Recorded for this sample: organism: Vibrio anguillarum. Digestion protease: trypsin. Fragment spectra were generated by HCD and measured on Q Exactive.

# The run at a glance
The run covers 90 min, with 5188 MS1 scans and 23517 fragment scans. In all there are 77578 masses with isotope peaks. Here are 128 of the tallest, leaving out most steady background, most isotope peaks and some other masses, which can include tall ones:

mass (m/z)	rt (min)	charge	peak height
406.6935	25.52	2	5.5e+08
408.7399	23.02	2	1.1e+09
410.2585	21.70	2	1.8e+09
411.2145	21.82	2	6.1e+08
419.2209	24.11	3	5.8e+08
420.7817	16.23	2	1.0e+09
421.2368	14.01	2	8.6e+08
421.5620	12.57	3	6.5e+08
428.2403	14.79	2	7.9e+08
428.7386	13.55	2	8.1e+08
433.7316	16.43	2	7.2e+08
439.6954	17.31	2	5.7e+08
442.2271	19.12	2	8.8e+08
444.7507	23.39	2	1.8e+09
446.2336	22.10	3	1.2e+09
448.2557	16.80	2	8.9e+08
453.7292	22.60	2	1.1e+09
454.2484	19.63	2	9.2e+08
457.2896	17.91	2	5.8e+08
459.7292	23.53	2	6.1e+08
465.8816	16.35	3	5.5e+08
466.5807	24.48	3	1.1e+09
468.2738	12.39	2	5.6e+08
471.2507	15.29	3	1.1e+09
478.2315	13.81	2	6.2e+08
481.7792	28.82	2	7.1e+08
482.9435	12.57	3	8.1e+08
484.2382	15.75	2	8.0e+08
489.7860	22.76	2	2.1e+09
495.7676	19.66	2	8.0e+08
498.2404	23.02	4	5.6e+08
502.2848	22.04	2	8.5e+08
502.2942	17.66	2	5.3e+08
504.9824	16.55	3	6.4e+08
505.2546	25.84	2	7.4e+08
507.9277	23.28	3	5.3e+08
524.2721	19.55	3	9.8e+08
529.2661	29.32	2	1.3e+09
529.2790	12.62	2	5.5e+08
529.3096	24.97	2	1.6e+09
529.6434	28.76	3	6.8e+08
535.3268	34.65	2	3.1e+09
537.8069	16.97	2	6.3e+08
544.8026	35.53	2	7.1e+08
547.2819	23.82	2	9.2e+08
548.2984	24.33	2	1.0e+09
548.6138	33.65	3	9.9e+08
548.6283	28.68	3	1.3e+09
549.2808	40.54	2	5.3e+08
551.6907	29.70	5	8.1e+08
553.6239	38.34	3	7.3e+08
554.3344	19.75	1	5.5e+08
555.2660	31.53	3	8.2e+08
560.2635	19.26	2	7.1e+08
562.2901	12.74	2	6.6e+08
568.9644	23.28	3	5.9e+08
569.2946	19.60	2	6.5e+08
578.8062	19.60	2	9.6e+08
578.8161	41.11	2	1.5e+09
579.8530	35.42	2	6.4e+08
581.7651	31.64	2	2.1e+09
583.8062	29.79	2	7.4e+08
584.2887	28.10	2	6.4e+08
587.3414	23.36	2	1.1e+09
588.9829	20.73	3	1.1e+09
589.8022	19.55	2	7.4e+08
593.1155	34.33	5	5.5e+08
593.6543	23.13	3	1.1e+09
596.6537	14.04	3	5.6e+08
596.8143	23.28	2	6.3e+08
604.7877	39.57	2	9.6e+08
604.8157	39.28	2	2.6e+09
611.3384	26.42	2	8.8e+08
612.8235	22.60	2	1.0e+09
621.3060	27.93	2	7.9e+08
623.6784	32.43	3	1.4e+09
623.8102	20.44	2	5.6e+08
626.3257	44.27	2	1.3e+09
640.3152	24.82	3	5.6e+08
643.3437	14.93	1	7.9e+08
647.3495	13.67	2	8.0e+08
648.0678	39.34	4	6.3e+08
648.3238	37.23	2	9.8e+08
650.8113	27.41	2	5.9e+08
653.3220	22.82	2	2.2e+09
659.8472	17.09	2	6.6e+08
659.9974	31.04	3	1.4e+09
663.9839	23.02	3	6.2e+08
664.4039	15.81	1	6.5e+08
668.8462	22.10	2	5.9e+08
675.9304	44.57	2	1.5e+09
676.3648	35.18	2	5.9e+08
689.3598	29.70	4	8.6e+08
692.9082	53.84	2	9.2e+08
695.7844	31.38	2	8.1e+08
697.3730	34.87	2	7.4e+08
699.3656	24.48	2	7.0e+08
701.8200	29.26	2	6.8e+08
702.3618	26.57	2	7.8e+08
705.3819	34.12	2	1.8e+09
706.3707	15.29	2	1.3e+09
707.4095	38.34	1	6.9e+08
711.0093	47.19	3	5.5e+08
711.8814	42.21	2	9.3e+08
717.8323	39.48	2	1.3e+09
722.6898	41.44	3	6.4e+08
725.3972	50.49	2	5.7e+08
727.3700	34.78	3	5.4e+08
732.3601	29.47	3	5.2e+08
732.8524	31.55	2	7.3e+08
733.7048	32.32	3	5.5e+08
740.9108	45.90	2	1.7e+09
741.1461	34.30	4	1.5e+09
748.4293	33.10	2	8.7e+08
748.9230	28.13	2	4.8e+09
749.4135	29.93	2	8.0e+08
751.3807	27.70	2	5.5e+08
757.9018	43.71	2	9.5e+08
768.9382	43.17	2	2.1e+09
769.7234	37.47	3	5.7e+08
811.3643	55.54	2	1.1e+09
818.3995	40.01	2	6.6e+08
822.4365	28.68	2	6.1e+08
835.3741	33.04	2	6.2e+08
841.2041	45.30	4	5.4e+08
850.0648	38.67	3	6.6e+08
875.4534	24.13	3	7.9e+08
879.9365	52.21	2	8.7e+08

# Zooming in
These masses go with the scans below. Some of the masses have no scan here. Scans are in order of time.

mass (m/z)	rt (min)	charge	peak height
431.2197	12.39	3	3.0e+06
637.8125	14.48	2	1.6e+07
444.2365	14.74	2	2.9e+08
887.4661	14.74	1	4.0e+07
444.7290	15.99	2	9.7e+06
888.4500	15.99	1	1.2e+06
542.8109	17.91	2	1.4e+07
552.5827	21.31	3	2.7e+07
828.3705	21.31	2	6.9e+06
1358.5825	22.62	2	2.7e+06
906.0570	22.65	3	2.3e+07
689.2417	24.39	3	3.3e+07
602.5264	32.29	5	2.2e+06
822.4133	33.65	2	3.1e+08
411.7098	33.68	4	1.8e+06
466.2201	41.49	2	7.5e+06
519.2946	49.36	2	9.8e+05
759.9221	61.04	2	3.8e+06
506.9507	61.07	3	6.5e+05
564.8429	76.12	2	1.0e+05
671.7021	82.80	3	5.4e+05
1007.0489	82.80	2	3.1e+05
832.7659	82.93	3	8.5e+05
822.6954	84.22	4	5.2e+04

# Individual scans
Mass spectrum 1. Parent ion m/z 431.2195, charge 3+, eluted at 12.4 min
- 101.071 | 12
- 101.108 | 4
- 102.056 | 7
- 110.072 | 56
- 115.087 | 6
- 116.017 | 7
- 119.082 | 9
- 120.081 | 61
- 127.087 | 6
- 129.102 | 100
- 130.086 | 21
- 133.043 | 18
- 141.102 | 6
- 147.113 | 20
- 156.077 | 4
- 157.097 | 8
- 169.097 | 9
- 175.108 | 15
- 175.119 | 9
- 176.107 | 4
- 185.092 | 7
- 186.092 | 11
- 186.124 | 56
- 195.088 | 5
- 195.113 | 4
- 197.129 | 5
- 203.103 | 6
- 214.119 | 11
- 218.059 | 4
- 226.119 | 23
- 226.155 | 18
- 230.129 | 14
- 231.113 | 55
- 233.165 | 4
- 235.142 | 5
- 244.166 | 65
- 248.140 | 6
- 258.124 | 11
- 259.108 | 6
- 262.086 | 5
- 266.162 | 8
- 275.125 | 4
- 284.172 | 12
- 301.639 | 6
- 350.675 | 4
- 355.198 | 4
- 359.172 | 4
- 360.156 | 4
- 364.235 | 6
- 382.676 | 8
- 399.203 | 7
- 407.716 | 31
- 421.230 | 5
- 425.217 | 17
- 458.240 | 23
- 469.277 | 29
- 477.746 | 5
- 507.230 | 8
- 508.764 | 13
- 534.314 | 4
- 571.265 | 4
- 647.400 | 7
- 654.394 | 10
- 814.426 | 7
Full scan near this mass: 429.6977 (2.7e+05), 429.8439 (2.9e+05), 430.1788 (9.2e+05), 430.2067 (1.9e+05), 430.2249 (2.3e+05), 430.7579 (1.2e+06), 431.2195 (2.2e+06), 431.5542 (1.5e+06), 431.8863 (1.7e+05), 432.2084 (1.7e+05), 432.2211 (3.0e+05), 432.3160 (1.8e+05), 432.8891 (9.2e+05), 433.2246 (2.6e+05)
Peak identities: 101.07 -> a1 | 101.11 -> immonium K | 120.08 -> immonium F | 129.10 -> y1-H2O | 130.09 -> y1-NH3 | 133.04 -> immonium C(cam) | 147.11 -> y1 | 226.16 -> y2-H2O | 235.14 -> y4²⁺ | 244.17 -> y2 | 248.14 -> a2 | 258.12 -> b2-H2O | 259.11 -> b2-NH3 | 355.20 -> y3-NH3 | 359.17 -> b3-H2O | 360.16 -> b3-NH3 | 399.20 -> y7-NH3²⁺ | 407.72 -> y7²⁺ | 425.22 -> precursor-H2O³⁺ | 458.24 -> y8²⁺ | 469.28 -> y4 | 508.76 -> y9²⁺ | 654.39 -> y6 | 814.43 -> y7
Leading candidate: QFTTC[+57.0215]GKPQPK
How sure: high

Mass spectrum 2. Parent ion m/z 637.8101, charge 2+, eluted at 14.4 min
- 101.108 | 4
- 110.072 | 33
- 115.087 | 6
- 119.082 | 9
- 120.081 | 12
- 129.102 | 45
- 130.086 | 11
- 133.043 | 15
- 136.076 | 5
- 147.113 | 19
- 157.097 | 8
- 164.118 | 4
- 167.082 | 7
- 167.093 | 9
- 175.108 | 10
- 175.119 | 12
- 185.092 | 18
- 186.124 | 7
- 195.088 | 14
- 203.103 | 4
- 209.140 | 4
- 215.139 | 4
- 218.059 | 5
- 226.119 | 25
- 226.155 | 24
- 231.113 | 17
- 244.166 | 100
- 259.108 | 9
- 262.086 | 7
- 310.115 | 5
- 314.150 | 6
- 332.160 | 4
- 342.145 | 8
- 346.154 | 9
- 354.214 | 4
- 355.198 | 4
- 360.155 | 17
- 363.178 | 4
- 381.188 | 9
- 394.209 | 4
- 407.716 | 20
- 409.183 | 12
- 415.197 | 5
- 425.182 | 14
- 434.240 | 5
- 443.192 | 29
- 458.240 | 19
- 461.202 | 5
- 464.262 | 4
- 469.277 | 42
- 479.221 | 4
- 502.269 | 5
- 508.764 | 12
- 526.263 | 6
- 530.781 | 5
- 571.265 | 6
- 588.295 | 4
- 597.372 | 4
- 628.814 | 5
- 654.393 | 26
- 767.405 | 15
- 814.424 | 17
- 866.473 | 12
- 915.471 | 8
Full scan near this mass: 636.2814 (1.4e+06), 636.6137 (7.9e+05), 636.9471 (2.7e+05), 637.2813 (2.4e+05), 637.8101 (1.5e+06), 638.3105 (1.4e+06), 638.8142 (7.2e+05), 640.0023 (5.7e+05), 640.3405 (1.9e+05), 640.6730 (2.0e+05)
Relative to scan 1, the neutral mass is about 17.03 Da lighter. Recurring here: that scan's y1, y2, y4, y6, y7, y7²⁺, y8²⁺ and y9²⁺.
Peak identities: 101.11 -> immonium K | 120.08 -> immonium F | 129.10 -> y1-H2O | 130.09 -> y1-NH3 | 133.04 -> immonium C(cam) | 147.11 -> y1 | 175.11 -> int. TT-CO | 185.09 -> int. TT-H2O | 186.12 -> int. GK | 203.10 -> int. TT | 218.06 -> int. C[+57.0215]G | 226.12 -> int. PQ | 226.16 -> y2-H2O | 231.11 -> a2 | 244.17 -> y2 | 259.11 -> b2 | 262.09 -> int. TC[+57.0215] | 332.16 -> a3 | 342.15 -> b3-H2O | 346.15 -> int. C[+57.0215]GK | 354.21 -> y3-H2O | 355.20 -> y3-NH3 | 360.16 -> b3 | 407.72 -> y7²⁺ | 443.19 -> b4-H2O | 458.24 -> y8²⁺ | 461.20 -> b4 | 469.28 -> y4 | 508.76 -> y9²⁺ | 597.37 -> y5 | 628.81 -> precursor-H2O²⁺ | 654.39 -> y6 | 814.42 -> y7 | 915.47 -> y8
Leading candidate: [-17.0265]-QFTTC[+57.0215]GKPQPK
How sure: fairly high

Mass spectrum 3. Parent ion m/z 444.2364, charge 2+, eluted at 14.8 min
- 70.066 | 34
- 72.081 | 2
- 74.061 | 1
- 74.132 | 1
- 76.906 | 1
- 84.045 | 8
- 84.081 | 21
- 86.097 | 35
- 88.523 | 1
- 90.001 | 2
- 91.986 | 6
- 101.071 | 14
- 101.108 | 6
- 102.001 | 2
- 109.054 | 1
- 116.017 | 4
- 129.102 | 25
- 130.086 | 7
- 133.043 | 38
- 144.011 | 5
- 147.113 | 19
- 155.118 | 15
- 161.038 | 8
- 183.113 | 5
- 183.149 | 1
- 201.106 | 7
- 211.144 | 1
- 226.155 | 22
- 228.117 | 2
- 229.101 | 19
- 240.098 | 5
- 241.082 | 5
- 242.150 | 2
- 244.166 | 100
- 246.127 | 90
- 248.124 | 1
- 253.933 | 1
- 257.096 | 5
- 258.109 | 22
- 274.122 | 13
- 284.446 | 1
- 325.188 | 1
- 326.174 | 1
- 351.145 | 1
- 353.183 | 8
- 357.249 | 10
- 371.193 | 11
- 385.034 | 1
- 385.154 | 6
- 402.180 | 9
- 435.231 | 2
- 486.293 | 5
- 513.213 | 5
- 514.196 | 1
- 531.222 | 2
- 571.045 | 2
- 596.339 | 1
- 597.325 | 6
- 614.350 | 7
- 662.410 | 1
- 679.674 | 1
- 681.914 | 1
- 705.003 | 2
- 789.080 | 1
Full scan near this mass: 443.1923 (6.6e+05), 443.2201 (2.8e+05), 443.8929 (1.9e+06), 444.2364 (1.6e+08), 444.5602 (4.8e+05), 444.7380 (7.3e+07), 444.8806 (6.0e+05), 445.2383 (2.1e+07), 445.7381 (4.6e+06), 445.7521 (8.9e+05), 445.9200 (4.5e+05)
Peak identities: 70.07 -> immonium P | 84.05 -> immonium E-H2O | 84.08 -> immonium K-NH3 | 86.10 -> immonium L/I | 101.07 -> immonium Q | 101.11 -> immonium K | 129.10 -> y1-H2O | 130.09 -> y1-NH3 | 133.04 -> a1 | 147.11 -> y1 | 183.15 -> int. IP-CO | 211.14 -> int. IP | 226.16 -> y2-H2O | 240.10 -> int. QE-H2O | 242.15 -> int. LQ | 244.17 -> y2 | 246.13 -> a2 | 258.11 -> int. QE | 274.12 -> b2 | 353.18 -> int. LQE-H2O | 357.25 -> y3 | 371.19 -> int. LQE | 385.15 -> b3-NH3 | 402.18 -> b3 | 435.23 -> precursor-H2O²⁺ | 486.29 -> y4 | 513.21 -> b4-H2O | 514.20 -> b4-NH3 | 531.22 -> b4 | 596.34 -> y5-H2O | 597.33 -> y5-NH3 | 614.35 -> y5
Leading candidate: C[+57.0215]LQEIPK
How sure: high

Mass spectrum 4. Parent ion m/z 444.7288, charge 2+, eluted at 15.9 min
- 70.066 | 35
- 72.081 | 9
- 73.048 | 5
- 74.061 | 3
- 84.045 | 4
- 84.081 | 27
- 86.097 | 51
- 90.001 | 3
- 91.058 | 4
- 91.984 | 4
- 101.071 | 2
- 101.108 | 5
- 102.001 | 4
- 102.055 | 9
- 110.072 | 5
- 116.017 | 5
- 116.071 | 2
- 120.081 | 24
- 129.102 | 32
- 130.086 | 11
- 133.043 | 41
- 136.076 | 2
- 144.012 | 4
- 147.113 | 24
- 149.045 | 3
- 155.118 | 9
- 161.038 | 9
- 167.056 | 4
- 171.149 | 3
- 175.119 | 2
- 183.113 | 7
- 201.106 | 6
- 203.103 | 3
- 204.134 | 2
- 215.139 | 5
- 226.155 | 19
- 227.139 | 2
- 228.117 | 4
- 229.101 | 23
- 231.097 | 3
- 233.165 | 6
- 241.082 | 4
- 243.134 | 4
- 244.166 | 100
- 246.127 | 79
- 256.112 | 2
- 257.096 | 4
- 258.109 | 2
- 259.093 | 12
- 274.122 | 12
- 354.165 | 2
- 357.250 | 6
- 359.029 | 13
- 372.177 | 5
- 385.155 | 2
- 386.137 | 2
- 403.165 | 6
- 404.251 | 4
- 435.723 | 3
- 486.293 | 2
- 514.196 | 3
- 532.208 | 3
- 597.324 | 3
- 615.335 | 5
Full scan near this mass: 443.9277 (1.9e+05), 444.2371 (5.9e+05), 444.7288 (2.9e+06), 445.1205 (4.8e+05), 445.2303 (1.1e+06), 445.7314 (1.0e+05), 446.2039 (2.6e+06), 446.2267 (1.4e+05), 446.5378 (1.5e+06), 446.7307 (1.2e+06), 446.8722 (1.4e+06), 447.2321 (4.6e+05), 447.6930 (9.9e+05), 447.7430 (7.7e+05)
Relative to scan 3, this peptide measures about 0.98 Da heavier. Recurring here: that scan's b2, y1, y2, y3 and y4. Moved by the same mass: that scan's b3 to 403.17, b4 to 532.21, y5 to 615.34.
Peak identities: 70.07 -> immonium P | 84.05 -> immonium E-H2O | 84.08 -> immonium K-NH3 | 86.10 -> immonium L/I | 101.11 -> immonium K | 102.06 -> immonium E | 129.10 -> y1-H2O | 130.09 -> y1-NH3 | 133.04 -> a1 | 147.11 -> y1 | 215.14 -> int. LQ[+0.9840]-CO | 226.16 -> y2-H2O | 227.14 -> y2-NH3 | 231.10 -> int. Q[+0.9840]E-CO | 241.08 -> int. Q[+0.9840]E-H2O | 243.13 -> int. LQ[+0.9840] | 244.17 -> y2 | 246.13 -> a2 | 256.11 -> b2-H2O | 259.09 -> int. Q[+0.9840]E | 274.12 -> b2 | 354.17 -> int. LQ[+0.9840]E-H2O | 357.25 -> y3 | 372.18 -> int. LQ[+0.9840]E | 385.16 -> b3-H2O | 386.14 -> b3-NH3 | 403.17 -> b3 | 435.72 -> precursor-H2O²⁺ | 486.29 -> y4 | 514.20 -> b4-H2O | 532.21 -> b4 | 597.32 -> y5-H2O | 615.34 -> y5
Leading candidate: C[+57.0215]LQ[+0.9840]EIPK
How sure: high

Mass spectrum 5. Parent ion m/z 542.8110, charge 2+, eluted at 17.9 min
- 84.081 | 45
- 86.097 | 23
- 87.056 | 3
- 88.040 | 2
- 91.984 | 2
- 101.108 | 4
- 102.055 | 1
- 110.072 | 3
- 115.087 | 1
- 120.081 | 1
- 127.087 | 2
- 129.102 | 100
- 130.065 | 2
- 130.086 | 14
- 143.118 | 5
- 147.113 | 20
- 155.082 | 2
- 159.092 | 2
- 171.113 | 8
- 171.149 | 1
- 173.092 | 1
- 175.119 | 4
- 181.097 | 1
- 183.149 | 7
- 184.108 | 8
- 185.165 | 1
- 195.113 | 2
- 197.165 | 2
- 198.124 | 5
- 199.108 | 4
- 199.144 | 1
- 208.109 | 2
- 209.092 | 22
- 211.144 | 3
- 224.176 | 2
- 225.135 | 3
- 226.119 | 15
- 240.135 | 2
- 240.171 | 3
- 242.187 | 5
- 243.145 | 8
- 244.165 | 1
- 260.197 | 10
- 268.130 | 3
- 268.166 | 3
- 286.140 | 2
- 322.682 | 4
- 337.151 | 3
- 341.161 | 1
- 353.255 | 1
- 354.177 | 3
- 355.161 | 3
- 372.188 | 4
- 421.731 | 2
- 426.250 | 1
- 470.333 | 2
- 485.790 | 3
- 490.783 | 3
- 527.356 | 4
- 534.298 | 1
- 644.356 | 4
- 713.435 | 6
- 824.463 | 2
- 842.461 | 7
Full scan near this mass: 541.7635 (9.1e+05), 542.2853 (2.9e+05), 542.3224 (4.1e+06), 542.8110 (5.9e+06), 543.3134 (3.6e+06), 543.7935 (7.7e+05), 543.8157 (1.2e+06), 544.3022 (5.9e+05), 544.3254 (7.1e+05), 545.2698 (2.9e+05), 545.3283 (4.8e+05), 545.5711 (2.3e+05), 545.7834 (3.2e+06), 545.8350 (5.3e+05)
Peak identities: 84.08 -> immonium K-NH3 | 86.10 -> immonium L/I | 87.06 -> a1 | 101.11 -> immonium K | 102.06 -> immonium E | 129.10 -> y1-H2O | 130.09 -> y1-NH3 | 147.11 -> y1 | 159.09 -> immonium W | 225.14 -> b2-H2O | 226.12 -> b2-NH3 | 242.19 -> y2-H2O | 243.15 -> b2 | 260.20 -> y2 | 268.17 -> int. GPI | 341.16 -> int. WGP | 354.18 -> b3-H2O | 355.16 -> b3-NH3 | 372.19 -> b3 | 470.33 -> y4 | 485.79 -> y8²⁺ | 527.36 -> y5 | 534.30 -> precursor-NH3²⁺ | 713.44 -> y6 | 824.46 -> y7-H2O
Leading candidate: NKEWGPILK
How sure: high

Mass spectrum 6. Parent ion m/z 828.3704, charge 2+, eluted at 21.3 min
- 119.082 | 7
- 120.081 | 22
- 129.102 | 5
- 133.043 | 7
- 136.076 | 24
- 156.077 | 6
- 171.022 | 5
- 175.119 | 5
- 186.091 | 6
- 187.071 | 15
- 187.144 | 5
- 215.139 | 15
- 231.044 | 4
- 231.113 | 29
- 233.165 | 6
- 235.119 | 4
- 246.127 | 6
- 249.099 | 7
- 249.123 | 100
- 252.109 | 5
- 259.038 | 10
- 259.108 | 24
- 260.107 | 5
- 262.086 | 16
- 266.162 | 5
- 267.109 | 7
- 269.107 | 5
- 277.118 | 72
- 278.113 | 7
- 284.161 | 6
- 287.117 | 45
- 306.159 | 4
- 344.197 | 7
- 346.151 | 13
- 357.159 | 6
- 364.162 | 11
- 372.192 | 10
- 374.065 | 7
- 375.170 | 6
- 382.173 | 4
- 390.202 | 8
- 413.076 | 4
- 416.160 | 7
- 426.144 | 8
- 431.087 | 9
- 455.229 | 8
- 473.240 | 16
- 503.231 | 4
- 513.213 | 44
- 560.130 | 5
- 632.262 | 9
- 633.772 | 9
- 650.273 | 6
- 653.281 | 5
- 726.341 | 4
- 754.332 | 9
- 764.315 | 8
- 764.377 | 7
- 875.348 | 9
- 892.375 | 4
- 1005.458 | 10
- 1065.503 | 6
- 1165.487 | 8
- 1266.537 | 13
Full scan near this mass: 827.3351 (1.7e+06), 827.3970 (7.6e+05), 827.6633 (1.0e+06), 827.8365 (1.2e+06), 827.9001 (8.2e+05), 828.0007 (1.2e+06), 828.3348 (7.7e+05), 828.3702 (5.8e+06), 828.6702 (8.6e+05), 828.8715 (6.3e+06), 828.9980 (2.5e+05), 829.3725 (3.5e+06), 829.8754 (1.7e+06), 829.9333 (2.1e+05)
Peak identities: 120.08 -> immonium F | 133.04 -> immonium C(cam) | 187.14 -> int. IT-CO | 215.14 -> int. IT | 235.12 -> int. HP | 249.10 -> int. EH-H2O | 249.12 -> a2 | 252.11 -> int. NH | 259.11 -> b2-H2O | 262.09 -> int. TC[+57.0215] | 267.11 -> int. EH | 269.11 -> y2-H2O | 277.12 -> b2 | 287.12 -> y2 | 346.15 -> int. HPE-H2O | 357.16 -> int. ITC[+57.0215]-H2O | 364.16 -> int. HPE | 372.19 -> b3-H2O | 375.17 -> int. ITC[+57.0215] | 390.20 -> b3 | 416.16 -> y3 | 473.24 -> b4-H2O | 503.23 -> y8²⁺ | 513.21 -> y4 | 632.26 -> y5-H2O | 633.77 -> y10²⁺ | 650.27 -> y5 | 764.32 -> y6 | 875.35 -> y7-NH3 | 892.38 -> y7 | 1005.46 -> y8 | 1165.49 -> y9 | 1266.54 -> y10
Leading candidate: EFITC[+57.0215]LQNHPEHM
How sure: high

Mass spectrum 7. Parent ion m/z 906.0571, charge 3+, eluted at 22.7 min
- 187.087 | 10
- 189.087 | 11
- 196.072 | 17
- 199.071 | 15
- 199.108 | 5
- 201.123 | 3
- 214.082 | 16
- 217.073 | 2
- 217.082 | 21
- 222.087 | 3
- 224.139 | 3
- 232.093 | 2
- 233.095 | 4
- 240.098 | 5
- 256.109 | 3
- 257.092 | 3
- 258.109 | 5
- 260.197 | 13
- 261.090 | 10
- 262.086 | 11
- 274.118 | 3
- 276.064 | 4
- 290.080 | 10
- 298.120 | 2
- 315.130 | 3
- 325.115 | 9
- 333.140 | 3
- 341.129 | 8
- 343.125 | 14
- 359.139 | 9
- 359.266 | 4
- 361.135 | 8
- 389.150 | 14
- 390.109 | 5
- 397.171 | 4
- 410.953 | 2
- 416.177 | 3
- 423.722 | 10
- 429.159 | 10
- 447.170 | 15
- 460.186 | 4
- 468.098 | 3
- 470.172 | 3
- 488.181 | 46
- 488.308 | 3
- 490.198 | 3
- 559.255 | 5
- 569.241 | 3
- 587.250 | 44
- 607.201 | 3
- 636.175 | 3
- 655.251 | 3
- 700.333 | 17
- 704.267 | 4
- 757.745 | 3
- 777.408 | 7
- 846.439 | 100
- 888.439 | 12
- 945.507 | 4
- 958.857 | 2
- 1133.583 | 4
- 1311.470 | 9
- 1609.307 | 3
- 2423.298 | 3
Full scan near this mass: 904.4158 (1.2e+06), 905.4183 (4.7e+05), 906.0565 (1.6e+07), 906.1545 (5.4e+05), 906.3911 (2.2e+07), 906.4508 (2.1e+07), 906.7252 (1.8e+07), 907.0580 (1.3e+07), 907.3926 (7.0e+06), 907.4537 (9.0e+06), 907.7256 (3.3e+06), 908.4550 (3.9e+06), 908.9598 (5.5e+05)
Peak identities: 214.08 -> b3-H2O | 232.09 -> b3 | 260.20 -> y2 | 333.14 -> a4 | 341.13 -> int. PTC[+57.0215]-H2O | 343.13 -> b4-H2O | 359.14 -> int. PTC[+57.0215] | 359.27 -> y3 | 361.14 -> b4 | 389.15 -> int. C[+57.0215]EV | 390.11 -> int. DC[+57.0215]N | 423.72 -> y7²⁺ | 460.19 -> int. GEWS | 488.18 -> int. PTC[+57.0215]E | 488.31 -> y4 | 490.20 -> int. TC[+57.0215]EV | 587.25 -> int. PTC[+57.0215]EV | 607.20 -> b6 | 700.33 -> int. PTC[+57.0215]EVI | 846.44 -> y7 | 945.51 -> y8 | 1133.58 -> y10
Leading candidate: GSSEMDC[+57.0215]NDKGEWSSTVPTC[+57.0215]EVIK
How sure: fairly high

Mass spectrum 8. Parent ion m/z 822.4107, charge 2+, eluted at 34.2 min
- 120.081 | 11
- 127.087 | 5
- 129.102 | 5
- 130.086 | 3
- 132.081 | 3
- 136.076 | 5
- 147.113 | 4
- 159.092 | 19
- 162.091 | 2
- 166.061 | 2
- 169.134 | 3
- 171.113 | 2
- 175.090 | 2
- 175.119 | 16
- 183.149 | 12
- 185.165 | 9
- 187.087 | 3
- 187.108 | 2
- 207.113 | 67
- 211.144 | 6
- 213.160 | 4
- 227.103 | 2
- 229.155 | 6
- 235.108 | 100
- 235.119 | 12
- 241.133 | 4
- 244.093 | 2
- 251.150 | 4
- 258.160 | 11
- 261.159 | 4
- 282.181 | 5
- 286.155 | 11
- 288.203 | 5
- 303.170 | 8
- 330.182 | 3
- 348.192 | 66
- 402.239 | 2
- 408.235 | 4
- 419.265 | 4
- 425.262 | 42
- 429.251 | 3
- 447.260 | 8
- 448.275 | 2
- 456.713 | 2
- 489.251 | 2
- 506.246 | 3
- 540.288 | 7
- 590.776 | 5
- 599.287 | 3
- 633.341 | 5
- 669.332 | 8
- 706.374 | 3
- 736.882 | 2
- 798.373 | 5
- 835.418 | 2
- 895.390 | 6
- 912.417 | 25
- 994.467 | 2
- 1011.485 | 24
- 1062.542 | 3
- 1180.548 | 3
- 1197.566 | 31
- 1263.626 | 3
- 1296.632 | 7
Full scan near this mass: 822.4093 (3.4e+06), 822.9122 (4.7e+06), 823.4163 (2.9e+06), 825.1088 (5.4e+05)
Peak identities: 120.08 -> immonium F | 159.09 -> immonium W | 175.12 -> y1 | 185.17 -> int. LV-CO | 207.11 -> a2 | 213.16 -> int. LV | 235.11 -> b2 | 244.09 -> int. NE | 251.15 -> int. HL | 258.16 -> int. VW-CO | 261.16 -> int. FL | 286.16 -> int. VW | 288.20 -> y2 | 330.18 -> b3-H2O | 348.19 -> b3 | 408.24 -> y3-NH3 | 419.27 -> a4 | 425.26 -> y3 | 429.25 -> b4-H2O | 447.26 -> b4 | 456.71 -> y7²⁺ | 506.25 -> y8²⁺ | 540.29 -> y4 | 590.78 -> y9-NH3²⁺ | 599.29 -> y9²⁺ | 633.34 -> b5 | 669.33 -> y5 | 798.37 -> y6 | 895.39 -> y7-NH3 | 912.42 -> y7 | 994.47 -> y8-NH3 | 1011.49 -> y8 | 1180.55 -> y9-NH3 | 1197.57 -> y9 | 1296.63 -> y10
Leading candidate: SFLVWVNEEDHLR
How sure: high

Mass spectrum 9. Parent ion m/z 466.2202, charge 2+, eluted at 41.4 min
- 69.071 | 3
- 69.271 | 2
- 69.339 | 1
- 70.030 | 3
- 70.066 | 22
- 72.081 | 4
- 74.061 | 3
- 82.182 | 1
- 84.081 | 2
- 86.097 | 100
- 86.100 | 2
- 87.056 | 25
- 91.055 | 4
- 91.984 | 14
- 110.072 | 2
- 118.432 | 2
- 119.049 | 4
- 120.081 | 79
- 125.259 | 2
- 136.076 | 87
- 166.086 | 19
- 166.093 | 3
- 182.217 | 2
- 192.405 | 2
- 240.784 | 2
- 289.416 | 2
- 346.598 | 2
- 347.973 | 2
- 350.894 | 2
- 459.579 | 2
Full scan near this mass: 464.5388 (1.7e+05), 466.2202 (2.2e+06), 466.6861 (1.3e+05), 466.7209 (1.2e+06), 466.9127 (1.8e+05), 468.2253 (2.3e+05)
Peak identities: none
Leading candidate: not identified

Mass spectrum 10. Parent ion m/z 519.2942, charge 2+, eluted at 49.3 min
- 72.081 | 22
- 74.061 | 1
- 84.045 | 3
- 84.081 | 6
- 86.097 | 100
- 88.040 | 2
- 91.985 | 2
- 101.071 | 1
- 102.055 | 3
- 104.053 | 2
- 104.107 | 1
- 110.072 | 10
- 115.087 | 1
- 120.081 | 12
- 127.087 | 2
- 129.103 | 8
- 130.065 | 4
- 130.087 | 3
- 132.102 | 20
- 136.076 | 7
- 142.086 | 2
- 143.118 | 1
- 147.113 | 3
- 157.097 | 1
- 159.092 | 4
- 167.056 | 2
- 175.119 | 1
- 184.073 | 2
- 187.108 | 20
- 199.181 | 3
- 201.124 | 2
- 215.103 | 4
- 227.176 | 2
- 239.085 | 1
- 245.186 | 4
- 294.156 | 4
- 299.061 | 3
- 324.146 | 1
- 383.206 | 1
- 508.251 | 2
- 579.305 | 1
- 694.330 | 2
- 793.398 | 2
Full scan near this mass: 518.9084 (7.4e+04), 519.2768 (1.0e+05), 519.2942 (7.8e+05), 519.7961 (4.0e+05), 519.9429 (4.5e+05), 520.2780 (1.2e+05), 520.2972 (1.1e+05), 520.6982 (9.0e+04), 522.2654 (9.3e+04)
Peak identities: 72.08 -> immonium V | 86.10 -> immonium L/I | 88.04 -> a1 | 110.07 -> immonium H | 129.10 -> int. VG-CO | 132.10 -> y1 | 157.10 -> int. VG | 159.09 -> immonium W | 187.11 -> a2 | 215.10 -> b2 | 227.18 -> y2-H2O | 245.19 -> y2 | 294.16 -> int. GVH | 324.15 -> int. HW | 508.25 -> b5 | 694.33 -> b6 | 793.40 -> b7
Leading candidate: DVGVHWVIL
How sure: low

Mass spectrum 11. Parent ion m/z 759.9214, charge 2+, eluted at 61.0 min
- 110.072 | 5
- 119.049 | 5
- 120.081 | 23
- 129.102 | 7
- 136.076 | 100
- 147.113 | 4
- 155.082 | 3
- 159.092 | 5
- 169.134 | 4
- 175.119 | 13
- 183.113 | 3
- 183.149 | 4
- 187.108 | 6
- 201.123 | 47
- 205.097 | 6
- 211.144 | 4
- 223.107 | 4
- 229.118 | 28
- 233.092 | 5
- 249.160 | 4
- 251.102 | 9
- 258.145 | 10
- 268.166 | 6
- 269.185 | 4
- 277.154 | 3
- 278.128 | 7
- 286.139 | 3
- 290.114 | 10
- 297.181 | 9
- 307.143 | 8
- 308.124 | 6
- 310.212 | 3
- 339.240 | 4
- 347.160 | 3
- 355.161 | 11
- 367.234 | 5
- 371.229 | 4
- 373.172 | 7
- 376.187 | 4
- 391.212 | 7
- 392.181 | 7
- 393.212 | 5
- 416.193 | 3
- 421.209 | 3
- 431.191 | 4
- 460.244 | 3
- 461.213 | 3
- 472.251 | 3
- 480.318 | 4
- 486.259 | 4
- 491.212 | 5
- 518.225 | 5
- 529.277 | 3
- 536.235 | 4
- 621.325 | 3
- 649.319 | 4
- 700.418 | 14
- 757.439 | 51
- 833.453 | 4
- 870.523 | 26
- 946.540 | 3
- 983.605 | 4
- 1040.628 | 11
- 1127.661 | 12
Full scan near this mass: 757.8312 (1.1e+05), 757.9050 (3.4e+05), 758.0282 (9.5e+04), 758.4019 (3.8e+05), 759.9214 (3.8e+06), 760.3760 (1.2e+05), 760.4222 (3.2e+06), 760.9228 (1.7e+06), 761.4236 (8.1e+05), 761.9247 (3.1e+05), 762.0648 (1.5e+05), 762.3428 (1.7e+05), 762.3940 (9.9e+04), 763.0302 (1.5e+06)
Peak identities: 136.08 -> immonium Y | 155.08 -> int. GP | 175.12 -> y1 | 183.15 -> int. PL-CO | 201.12 -> a2 | 211.14 -> int. PL | 223.11 -> int. YS-CO | 229.12 -> b2 | 233.09 -> int. YS-H2O | 249.16 -> int. LY-CO | 251.10 -> int. YS | 258.15 -> int. SGL | 268.17 -> int. IGP | 277.15 -> int. LY | 278.13 -> y2 | 290.11 -> int. YSG-H2O | 308.12 -> int. YSG | 310.21 -> int. PLV | 367.23 -> int. GPLV | 371.23 -> int. SGLI | 391.21 -> y3 | 392.18 -> b3 | 421.21 -> int. LYSG | 518.23 -> b5-H2O | 536.24 -> b5 | 621.33 -> a6 | 649.32 -> b6 | 700.42 -> y6 | 757.44 -> y7 | 870.52 -> y8 | 983.61 -> y9 | 1040.63 -> y10 | 1127.66 -> y11
Leading candidate: DLYSGLIGPLVICR
How sure: high

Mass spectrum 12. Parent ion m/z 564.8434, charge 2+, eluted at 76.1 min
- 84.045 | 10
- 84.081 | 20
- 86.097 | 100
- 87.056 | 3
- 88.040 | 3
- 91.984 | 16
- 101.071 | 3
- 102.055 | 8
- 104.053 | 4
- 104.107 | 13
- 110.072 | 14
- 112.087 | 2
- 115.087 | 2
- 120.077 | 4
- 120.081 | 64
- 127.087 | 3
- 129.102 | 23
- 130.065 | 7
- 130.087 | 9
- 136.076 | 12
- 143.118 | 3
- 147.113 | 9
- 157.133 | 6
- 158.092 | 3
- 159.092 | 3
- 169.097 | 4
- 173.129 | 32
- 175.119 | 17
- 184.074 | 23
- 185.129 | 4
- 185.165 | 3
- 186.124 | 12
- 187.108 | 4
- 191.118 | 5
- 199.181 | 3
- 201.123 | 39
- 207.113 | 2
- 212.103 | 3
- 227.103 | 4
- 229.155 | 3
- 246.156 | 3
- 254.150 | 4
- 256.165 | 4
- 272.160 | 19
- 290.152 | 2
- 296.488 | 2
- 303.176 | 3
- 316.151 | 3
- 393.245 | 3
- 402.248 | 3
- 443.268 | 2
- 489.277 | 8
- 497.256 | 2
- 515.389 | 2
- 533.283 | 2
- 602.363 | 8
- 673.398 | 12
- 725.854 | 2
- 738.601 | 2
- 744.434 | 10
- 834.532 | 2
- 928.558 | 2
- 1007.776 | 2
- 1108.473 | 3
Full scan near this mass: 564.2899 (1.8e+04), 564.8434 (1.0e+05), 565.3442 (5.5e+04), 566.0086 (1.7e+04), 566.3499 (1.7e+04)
Peak identities: 86.10 -> immonium L/I | 112.09 -> immonium R-NH3 | 157.13 -> int. LA-CO | 158.09 -> y1-NH3 | 169.10 -> int. SV-H2O | 173.13 -> a2 | 175.12 -> y1 | 185.13 -> int. LA | 187.11 -> int. SV | 201.12 -> b2 | 246.16 -> y2 | 254.15 -> b3-H2O | 256.17 -> int. ALA | 272.16 -> b3 | 303.18 -> y3 | 402.25 -> y4 | 489.28 -> y5 | 602.36 -> y6 | 673.40 -> y7 | 744.43 -> y8 | 928.56 -> y10
Leading candidate: SLALAALSVGAR
How sure: high

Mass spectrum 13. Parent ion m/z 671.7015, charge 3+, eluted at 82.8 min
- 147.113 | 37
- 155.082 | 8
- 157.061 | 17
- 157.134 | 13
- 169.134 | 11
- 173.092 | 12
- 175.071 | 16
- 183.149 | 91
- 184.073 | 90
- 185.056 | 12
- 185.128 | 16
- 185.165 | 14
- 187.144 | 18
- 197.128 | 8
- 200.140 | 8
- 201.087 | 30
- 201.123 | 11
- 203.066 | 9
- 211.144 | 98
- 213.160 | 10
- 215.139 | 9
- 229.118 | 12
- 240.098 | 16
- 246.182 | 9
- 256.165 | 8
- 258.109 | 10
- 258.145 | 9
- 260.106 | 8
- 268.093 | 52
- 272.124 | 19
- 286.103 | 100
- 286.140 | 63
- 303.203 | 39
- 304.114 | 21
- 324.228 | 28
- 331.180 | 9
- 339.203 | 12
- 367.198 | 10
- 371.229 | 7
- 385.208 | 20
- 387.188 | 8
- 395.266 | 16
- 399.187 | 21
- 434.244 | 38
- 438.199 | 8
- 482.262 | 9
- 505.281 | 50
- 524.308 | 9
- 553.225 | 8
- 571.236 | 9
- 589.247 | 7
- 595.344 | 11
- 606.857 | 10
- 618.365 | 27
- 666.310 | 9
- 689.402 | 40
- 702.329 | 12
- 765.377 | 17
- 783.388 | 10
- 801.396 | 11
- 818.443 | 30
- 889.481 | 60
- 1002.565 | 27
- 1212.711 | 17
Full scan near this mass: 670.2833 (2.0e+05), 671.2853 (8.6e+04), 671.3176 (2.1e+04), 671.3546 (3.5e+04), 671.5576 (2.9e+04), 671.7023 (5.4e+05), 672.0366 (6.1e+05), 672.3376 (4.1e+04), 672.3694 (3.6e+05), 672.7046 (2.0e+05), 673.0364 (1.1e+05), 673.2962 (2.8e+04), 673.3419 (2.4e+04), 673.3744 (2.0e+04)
Peak identities: 147.11 -> y1 | 157.13 -> int. IA-CO | 169.13 -> int. VP-CO | 173.09 -> int. AE-CO | 175.07 -> a2 | 183.15 -> int. PL-CO | 185.06 -> b2-H2O | 185.13 -> int. IA | 185.17 -> int. LV-CO | 187.14 -> int. TL-CO | 197.13 -> int. VP | 201.09 -> int. AE | 201.12 -> int. DL-CO | 203.07 -> b2 | 211.14 -> int. PL | 213.16 -> int. LV | 215.14 -> int. TL | 229.12 -> int. DL | 246.18 -> y2 | 256.17 -> int. ALA | 260.11 -> int. AMG | 272.12 -> int. AEA | 286.10 -> b3-H2O | 286.14 -> int. LGD | 303.20 -> y3 | 304.11 -> b3 | 324.23 -> int. PLI | 385.21 -> int. GDLV | 387.19 -> int. TLGD | 395.27 -> int. PLIA | 399.19 -> b4-H2O | 434.24 -> y4 | 505.28 -> y5 | 524.31 -> int. PLIAE | 571.24 -> b6-H2O | 589.25 -> b6 | 595.34 -> int. PLIAEA | 606.86 -> y12²⁺ | 618.37 -> y6 | 689.40 -> y7 | 702.33 -> b7 | 783.39 -> b8-H2O | 801.40 -> b8 | 818.44 -> y8 | 889.48 -> y9 | 1002.57 -> y10 | 1212.71 -> y12
Leading candidate: DSTLGDLVPLIAEALAMGVK
How sure: high

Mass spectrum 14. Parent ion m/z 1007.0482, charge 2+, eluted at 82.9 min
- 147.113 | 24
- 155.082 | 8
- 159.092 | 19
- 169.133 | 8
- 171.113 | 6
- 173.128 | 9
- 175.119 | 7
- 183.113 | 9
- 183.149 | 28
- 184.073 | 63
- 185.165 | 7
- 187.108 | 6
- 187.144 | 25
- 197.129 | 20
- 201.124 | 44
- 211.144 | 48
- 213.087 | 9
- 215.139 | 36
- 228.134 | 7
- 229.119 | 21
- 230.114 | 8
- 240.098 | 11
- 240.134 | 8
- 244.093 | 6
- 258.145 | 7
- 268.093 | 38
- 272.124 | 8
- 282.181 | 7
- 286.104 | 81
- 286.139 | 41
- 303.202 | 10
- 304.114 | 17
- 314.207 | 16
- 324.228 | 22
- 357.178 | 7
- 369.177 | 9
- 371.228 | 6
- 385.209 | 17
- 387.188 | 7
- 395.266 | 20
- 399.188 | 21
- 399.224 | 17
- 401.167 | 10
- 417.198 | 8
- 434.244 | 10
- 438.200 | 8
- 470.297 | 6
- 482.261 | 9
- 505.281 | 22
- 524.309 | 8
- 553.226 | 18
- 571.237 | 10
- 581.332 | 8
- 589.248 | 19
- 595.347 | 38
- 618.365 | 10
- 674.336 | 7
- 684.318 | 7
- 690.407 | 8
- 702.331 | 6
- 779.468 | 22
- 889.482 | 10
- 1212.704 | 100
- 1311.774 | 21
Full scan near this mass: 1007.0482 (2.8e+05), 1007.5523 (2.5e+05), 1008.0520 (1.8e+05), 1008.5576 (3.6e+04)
The same neutral mass as scan 13, in a different charge state and at about the same time. Shared peaks include scan 13's b7, y1, y3, y4, y5, y6, y9 and y12.
Peak identities: 147.11 -> y1 | 272.12 -> int. AEA | 286.10 -> b3-H2O | 286.14 -> int. LGD | 303.20 -> y3 | 304.11 -> b3 | 324.23 -> int. PLI | 385.21 -> int. GDLV | 387.19 -> int. TLGD | 395.27 -> int. PLIA | 399.19 -> b4-H2O | 399.22 -> int. LGDL | 417.20 -> b4 | 434.24 -> y4 | 505.28 -> y5 | 524.31 -> int. PLIAE | 571.24 -> b6-H2O | 589.25 -> b6 | 595.35 -> int. PLIAEA | 618.37 -> y6 | 674.34 -> a7 | 684.32 -> b7-H2O | 702.33 -> b7 | 889.48 -> y9 | 1212.70 -> y12 | 1311.77 -> y13
Leading candidate: DSTLGDLVPLIAEALAMGVK
How sure: high

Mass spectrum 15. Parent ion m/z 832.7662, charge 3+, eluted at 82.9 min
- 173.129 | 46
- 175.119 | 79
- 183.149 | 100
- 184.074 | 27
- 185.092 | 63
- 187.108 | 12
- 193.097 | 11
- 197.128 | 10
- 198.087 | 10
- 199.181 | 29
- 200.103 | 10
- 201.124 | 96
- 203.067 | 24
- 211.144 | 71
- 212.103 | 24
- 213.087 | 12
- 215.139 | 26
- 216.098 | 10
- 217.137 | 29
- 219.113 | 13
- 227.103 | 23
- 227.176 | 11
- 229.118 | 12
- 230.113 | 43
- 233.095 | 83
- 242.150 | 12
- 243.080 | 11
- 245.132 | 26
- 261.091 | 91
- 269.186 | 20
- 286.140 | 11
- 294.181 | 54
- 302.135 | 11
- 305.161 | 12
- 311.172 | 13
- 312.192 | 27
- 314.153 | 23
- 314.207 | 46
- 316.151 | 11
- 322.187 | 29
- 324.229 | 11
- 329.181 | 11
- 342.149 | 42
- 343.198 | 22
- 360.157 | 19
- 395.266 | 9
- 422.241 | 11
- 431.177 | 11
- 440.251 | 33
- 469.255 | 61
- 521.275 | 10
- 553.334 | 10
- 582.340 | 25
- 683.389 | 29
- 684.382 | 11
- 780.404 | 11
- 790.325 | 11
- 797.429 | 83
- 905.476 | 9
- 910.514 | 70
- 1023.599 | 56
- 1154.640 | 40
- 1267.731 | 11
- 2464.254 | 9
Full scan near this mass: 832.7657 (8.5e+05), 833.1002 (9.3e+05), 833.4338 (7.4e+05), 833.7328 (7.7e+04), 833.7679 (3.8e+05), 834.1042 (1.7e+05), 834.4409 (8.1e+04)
Peak identities: 175.12 -> y1 | 183.15 -> int. PL-CO | 185.09 -> int. DP-CO | 187.11 -> int. VS | 197.13 -> int. LT-H2O | 198.09 -> int. NT-H2O | 199.18 -> int. LI-CO | 201.12 -> int. DL-CO | 203.07 -> int. SD | 211.14 -> int. PL | 212.10 -> int. TQ-H2O | 213.09 -> int. DP | 215.14 -> int. LT | 216.10 -> int. NT | 217.14 -> int. LM-CO | 227.18 -> int. LI | 229.12 -> int. DL | 230.11 -> int. TQ | 233.10 -> a2 | 242.15 -> int. QL | 243.08 -> b2-H2O | 245.13 -> int. LM | 261.09 -> b2 | 294.18 -> int. PLT-H2O | 302.14 -> int. VSD | 305.16 -> y2-NH3 | 311.17 -> int. INT-H2O | 312.19 -> int. PLT | 316.15 -> int. SDL | 322.19 -> y2 | 329.18 -> int. INT | 342.15 -> b3-H2O | 343.20 -> int. LTQ | 360.16 -> b3 | 431.18 -> int. SDLD | 440.25 -> int. PLTQ | 469.26 -> y3 | 553.33 -> int. PLTQL | 582.34 -> y4 | 683.39 -> y5 | 780.40 -> y6-NH3 | 790.33 -> b7 | 797.43 -> y6 | 910.51 -> y7 | 1023.60 -> y8 | 1154.64 -> y9 | 1267.73 -> y10
Leading candidate: EMVSDLDPLTQLMLINTIFFR
How sure: high

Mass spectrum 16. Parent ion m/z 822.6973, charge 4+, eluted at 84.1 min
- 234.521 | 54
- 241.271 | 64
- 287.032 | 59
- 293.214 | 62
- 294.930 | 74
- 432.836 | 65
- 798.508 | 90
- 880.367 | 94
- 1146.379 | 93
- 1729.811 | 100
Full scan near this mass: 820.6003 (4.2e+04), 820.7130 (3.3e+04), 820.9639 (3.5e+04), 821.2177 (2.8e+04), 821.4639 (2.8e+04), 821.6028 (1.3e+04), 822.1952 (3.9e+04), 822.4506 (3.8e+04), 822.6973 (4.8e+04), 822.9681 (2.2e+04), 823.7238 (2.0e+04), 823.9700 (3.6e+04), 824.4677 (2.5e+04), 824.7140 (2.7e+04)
Peak identities: 880.37 -> b7
Leading candidate: YIDDLEMVQRIIFIATVEAFQAAKLAYR
How sure: very low

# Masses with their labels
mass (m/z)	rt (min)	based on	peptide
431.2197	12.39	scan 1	QFTTC[+57.0215]GKPQPK
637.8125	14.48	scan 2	[-17.0265]-QFTTC[+57.0215]GKPQPK
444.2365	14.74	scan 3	C[+57.0215]LQEIPK
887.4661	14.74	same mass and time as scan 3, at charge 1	C[+57.0215]LQEIPK
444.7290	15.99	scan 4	C[+57.0215]LQ[+0.9840]EIPK
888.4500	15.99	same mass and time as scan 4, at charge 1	C[+57.0215]LQ[+0.9840]EIPK
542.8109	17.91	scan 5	NKEWGPILK
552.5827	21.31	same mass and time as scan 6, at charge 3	EFITC[+57.0215]LQNHPEHM
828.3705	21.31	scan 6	EFITC[+57.0215]LQNHPEHM
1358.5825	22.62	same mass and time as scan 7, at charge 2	GSSEMDC[+57.0215]NDKGEWSSTVPTC[+57.0215]EVIK
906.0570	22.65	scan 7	GSSEMDC[+57.0215]NDKGEWSSTVPTC[+57.0215]EVIK
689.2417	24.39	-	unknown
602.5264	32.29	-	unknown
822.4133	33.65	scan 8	SFLVWVNEEDHLR
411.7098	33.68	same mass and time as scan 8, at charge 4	SFLVWVNEEDHLR
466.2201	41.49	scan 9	unknown
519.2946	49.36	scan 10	DVGVHWVIL (uncertain)
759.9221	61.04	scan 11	DLYSGLIGPLVICR
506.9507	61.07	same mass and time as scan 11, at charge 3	DLYSGLIGPLVICR
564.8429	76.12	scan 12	SLALAALSVGAR
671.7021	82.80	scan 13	DSTLGDLVPLIAEALAMGVK
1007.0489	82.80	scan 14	DSTLGDLVPLIAEALAMGVK
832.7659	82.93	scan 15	EMVSDLDPLTQLMLINTIFFR
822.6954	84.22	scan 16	YIDDLEMVQRIIFIATVEAFQAAKLAYR (only a guess)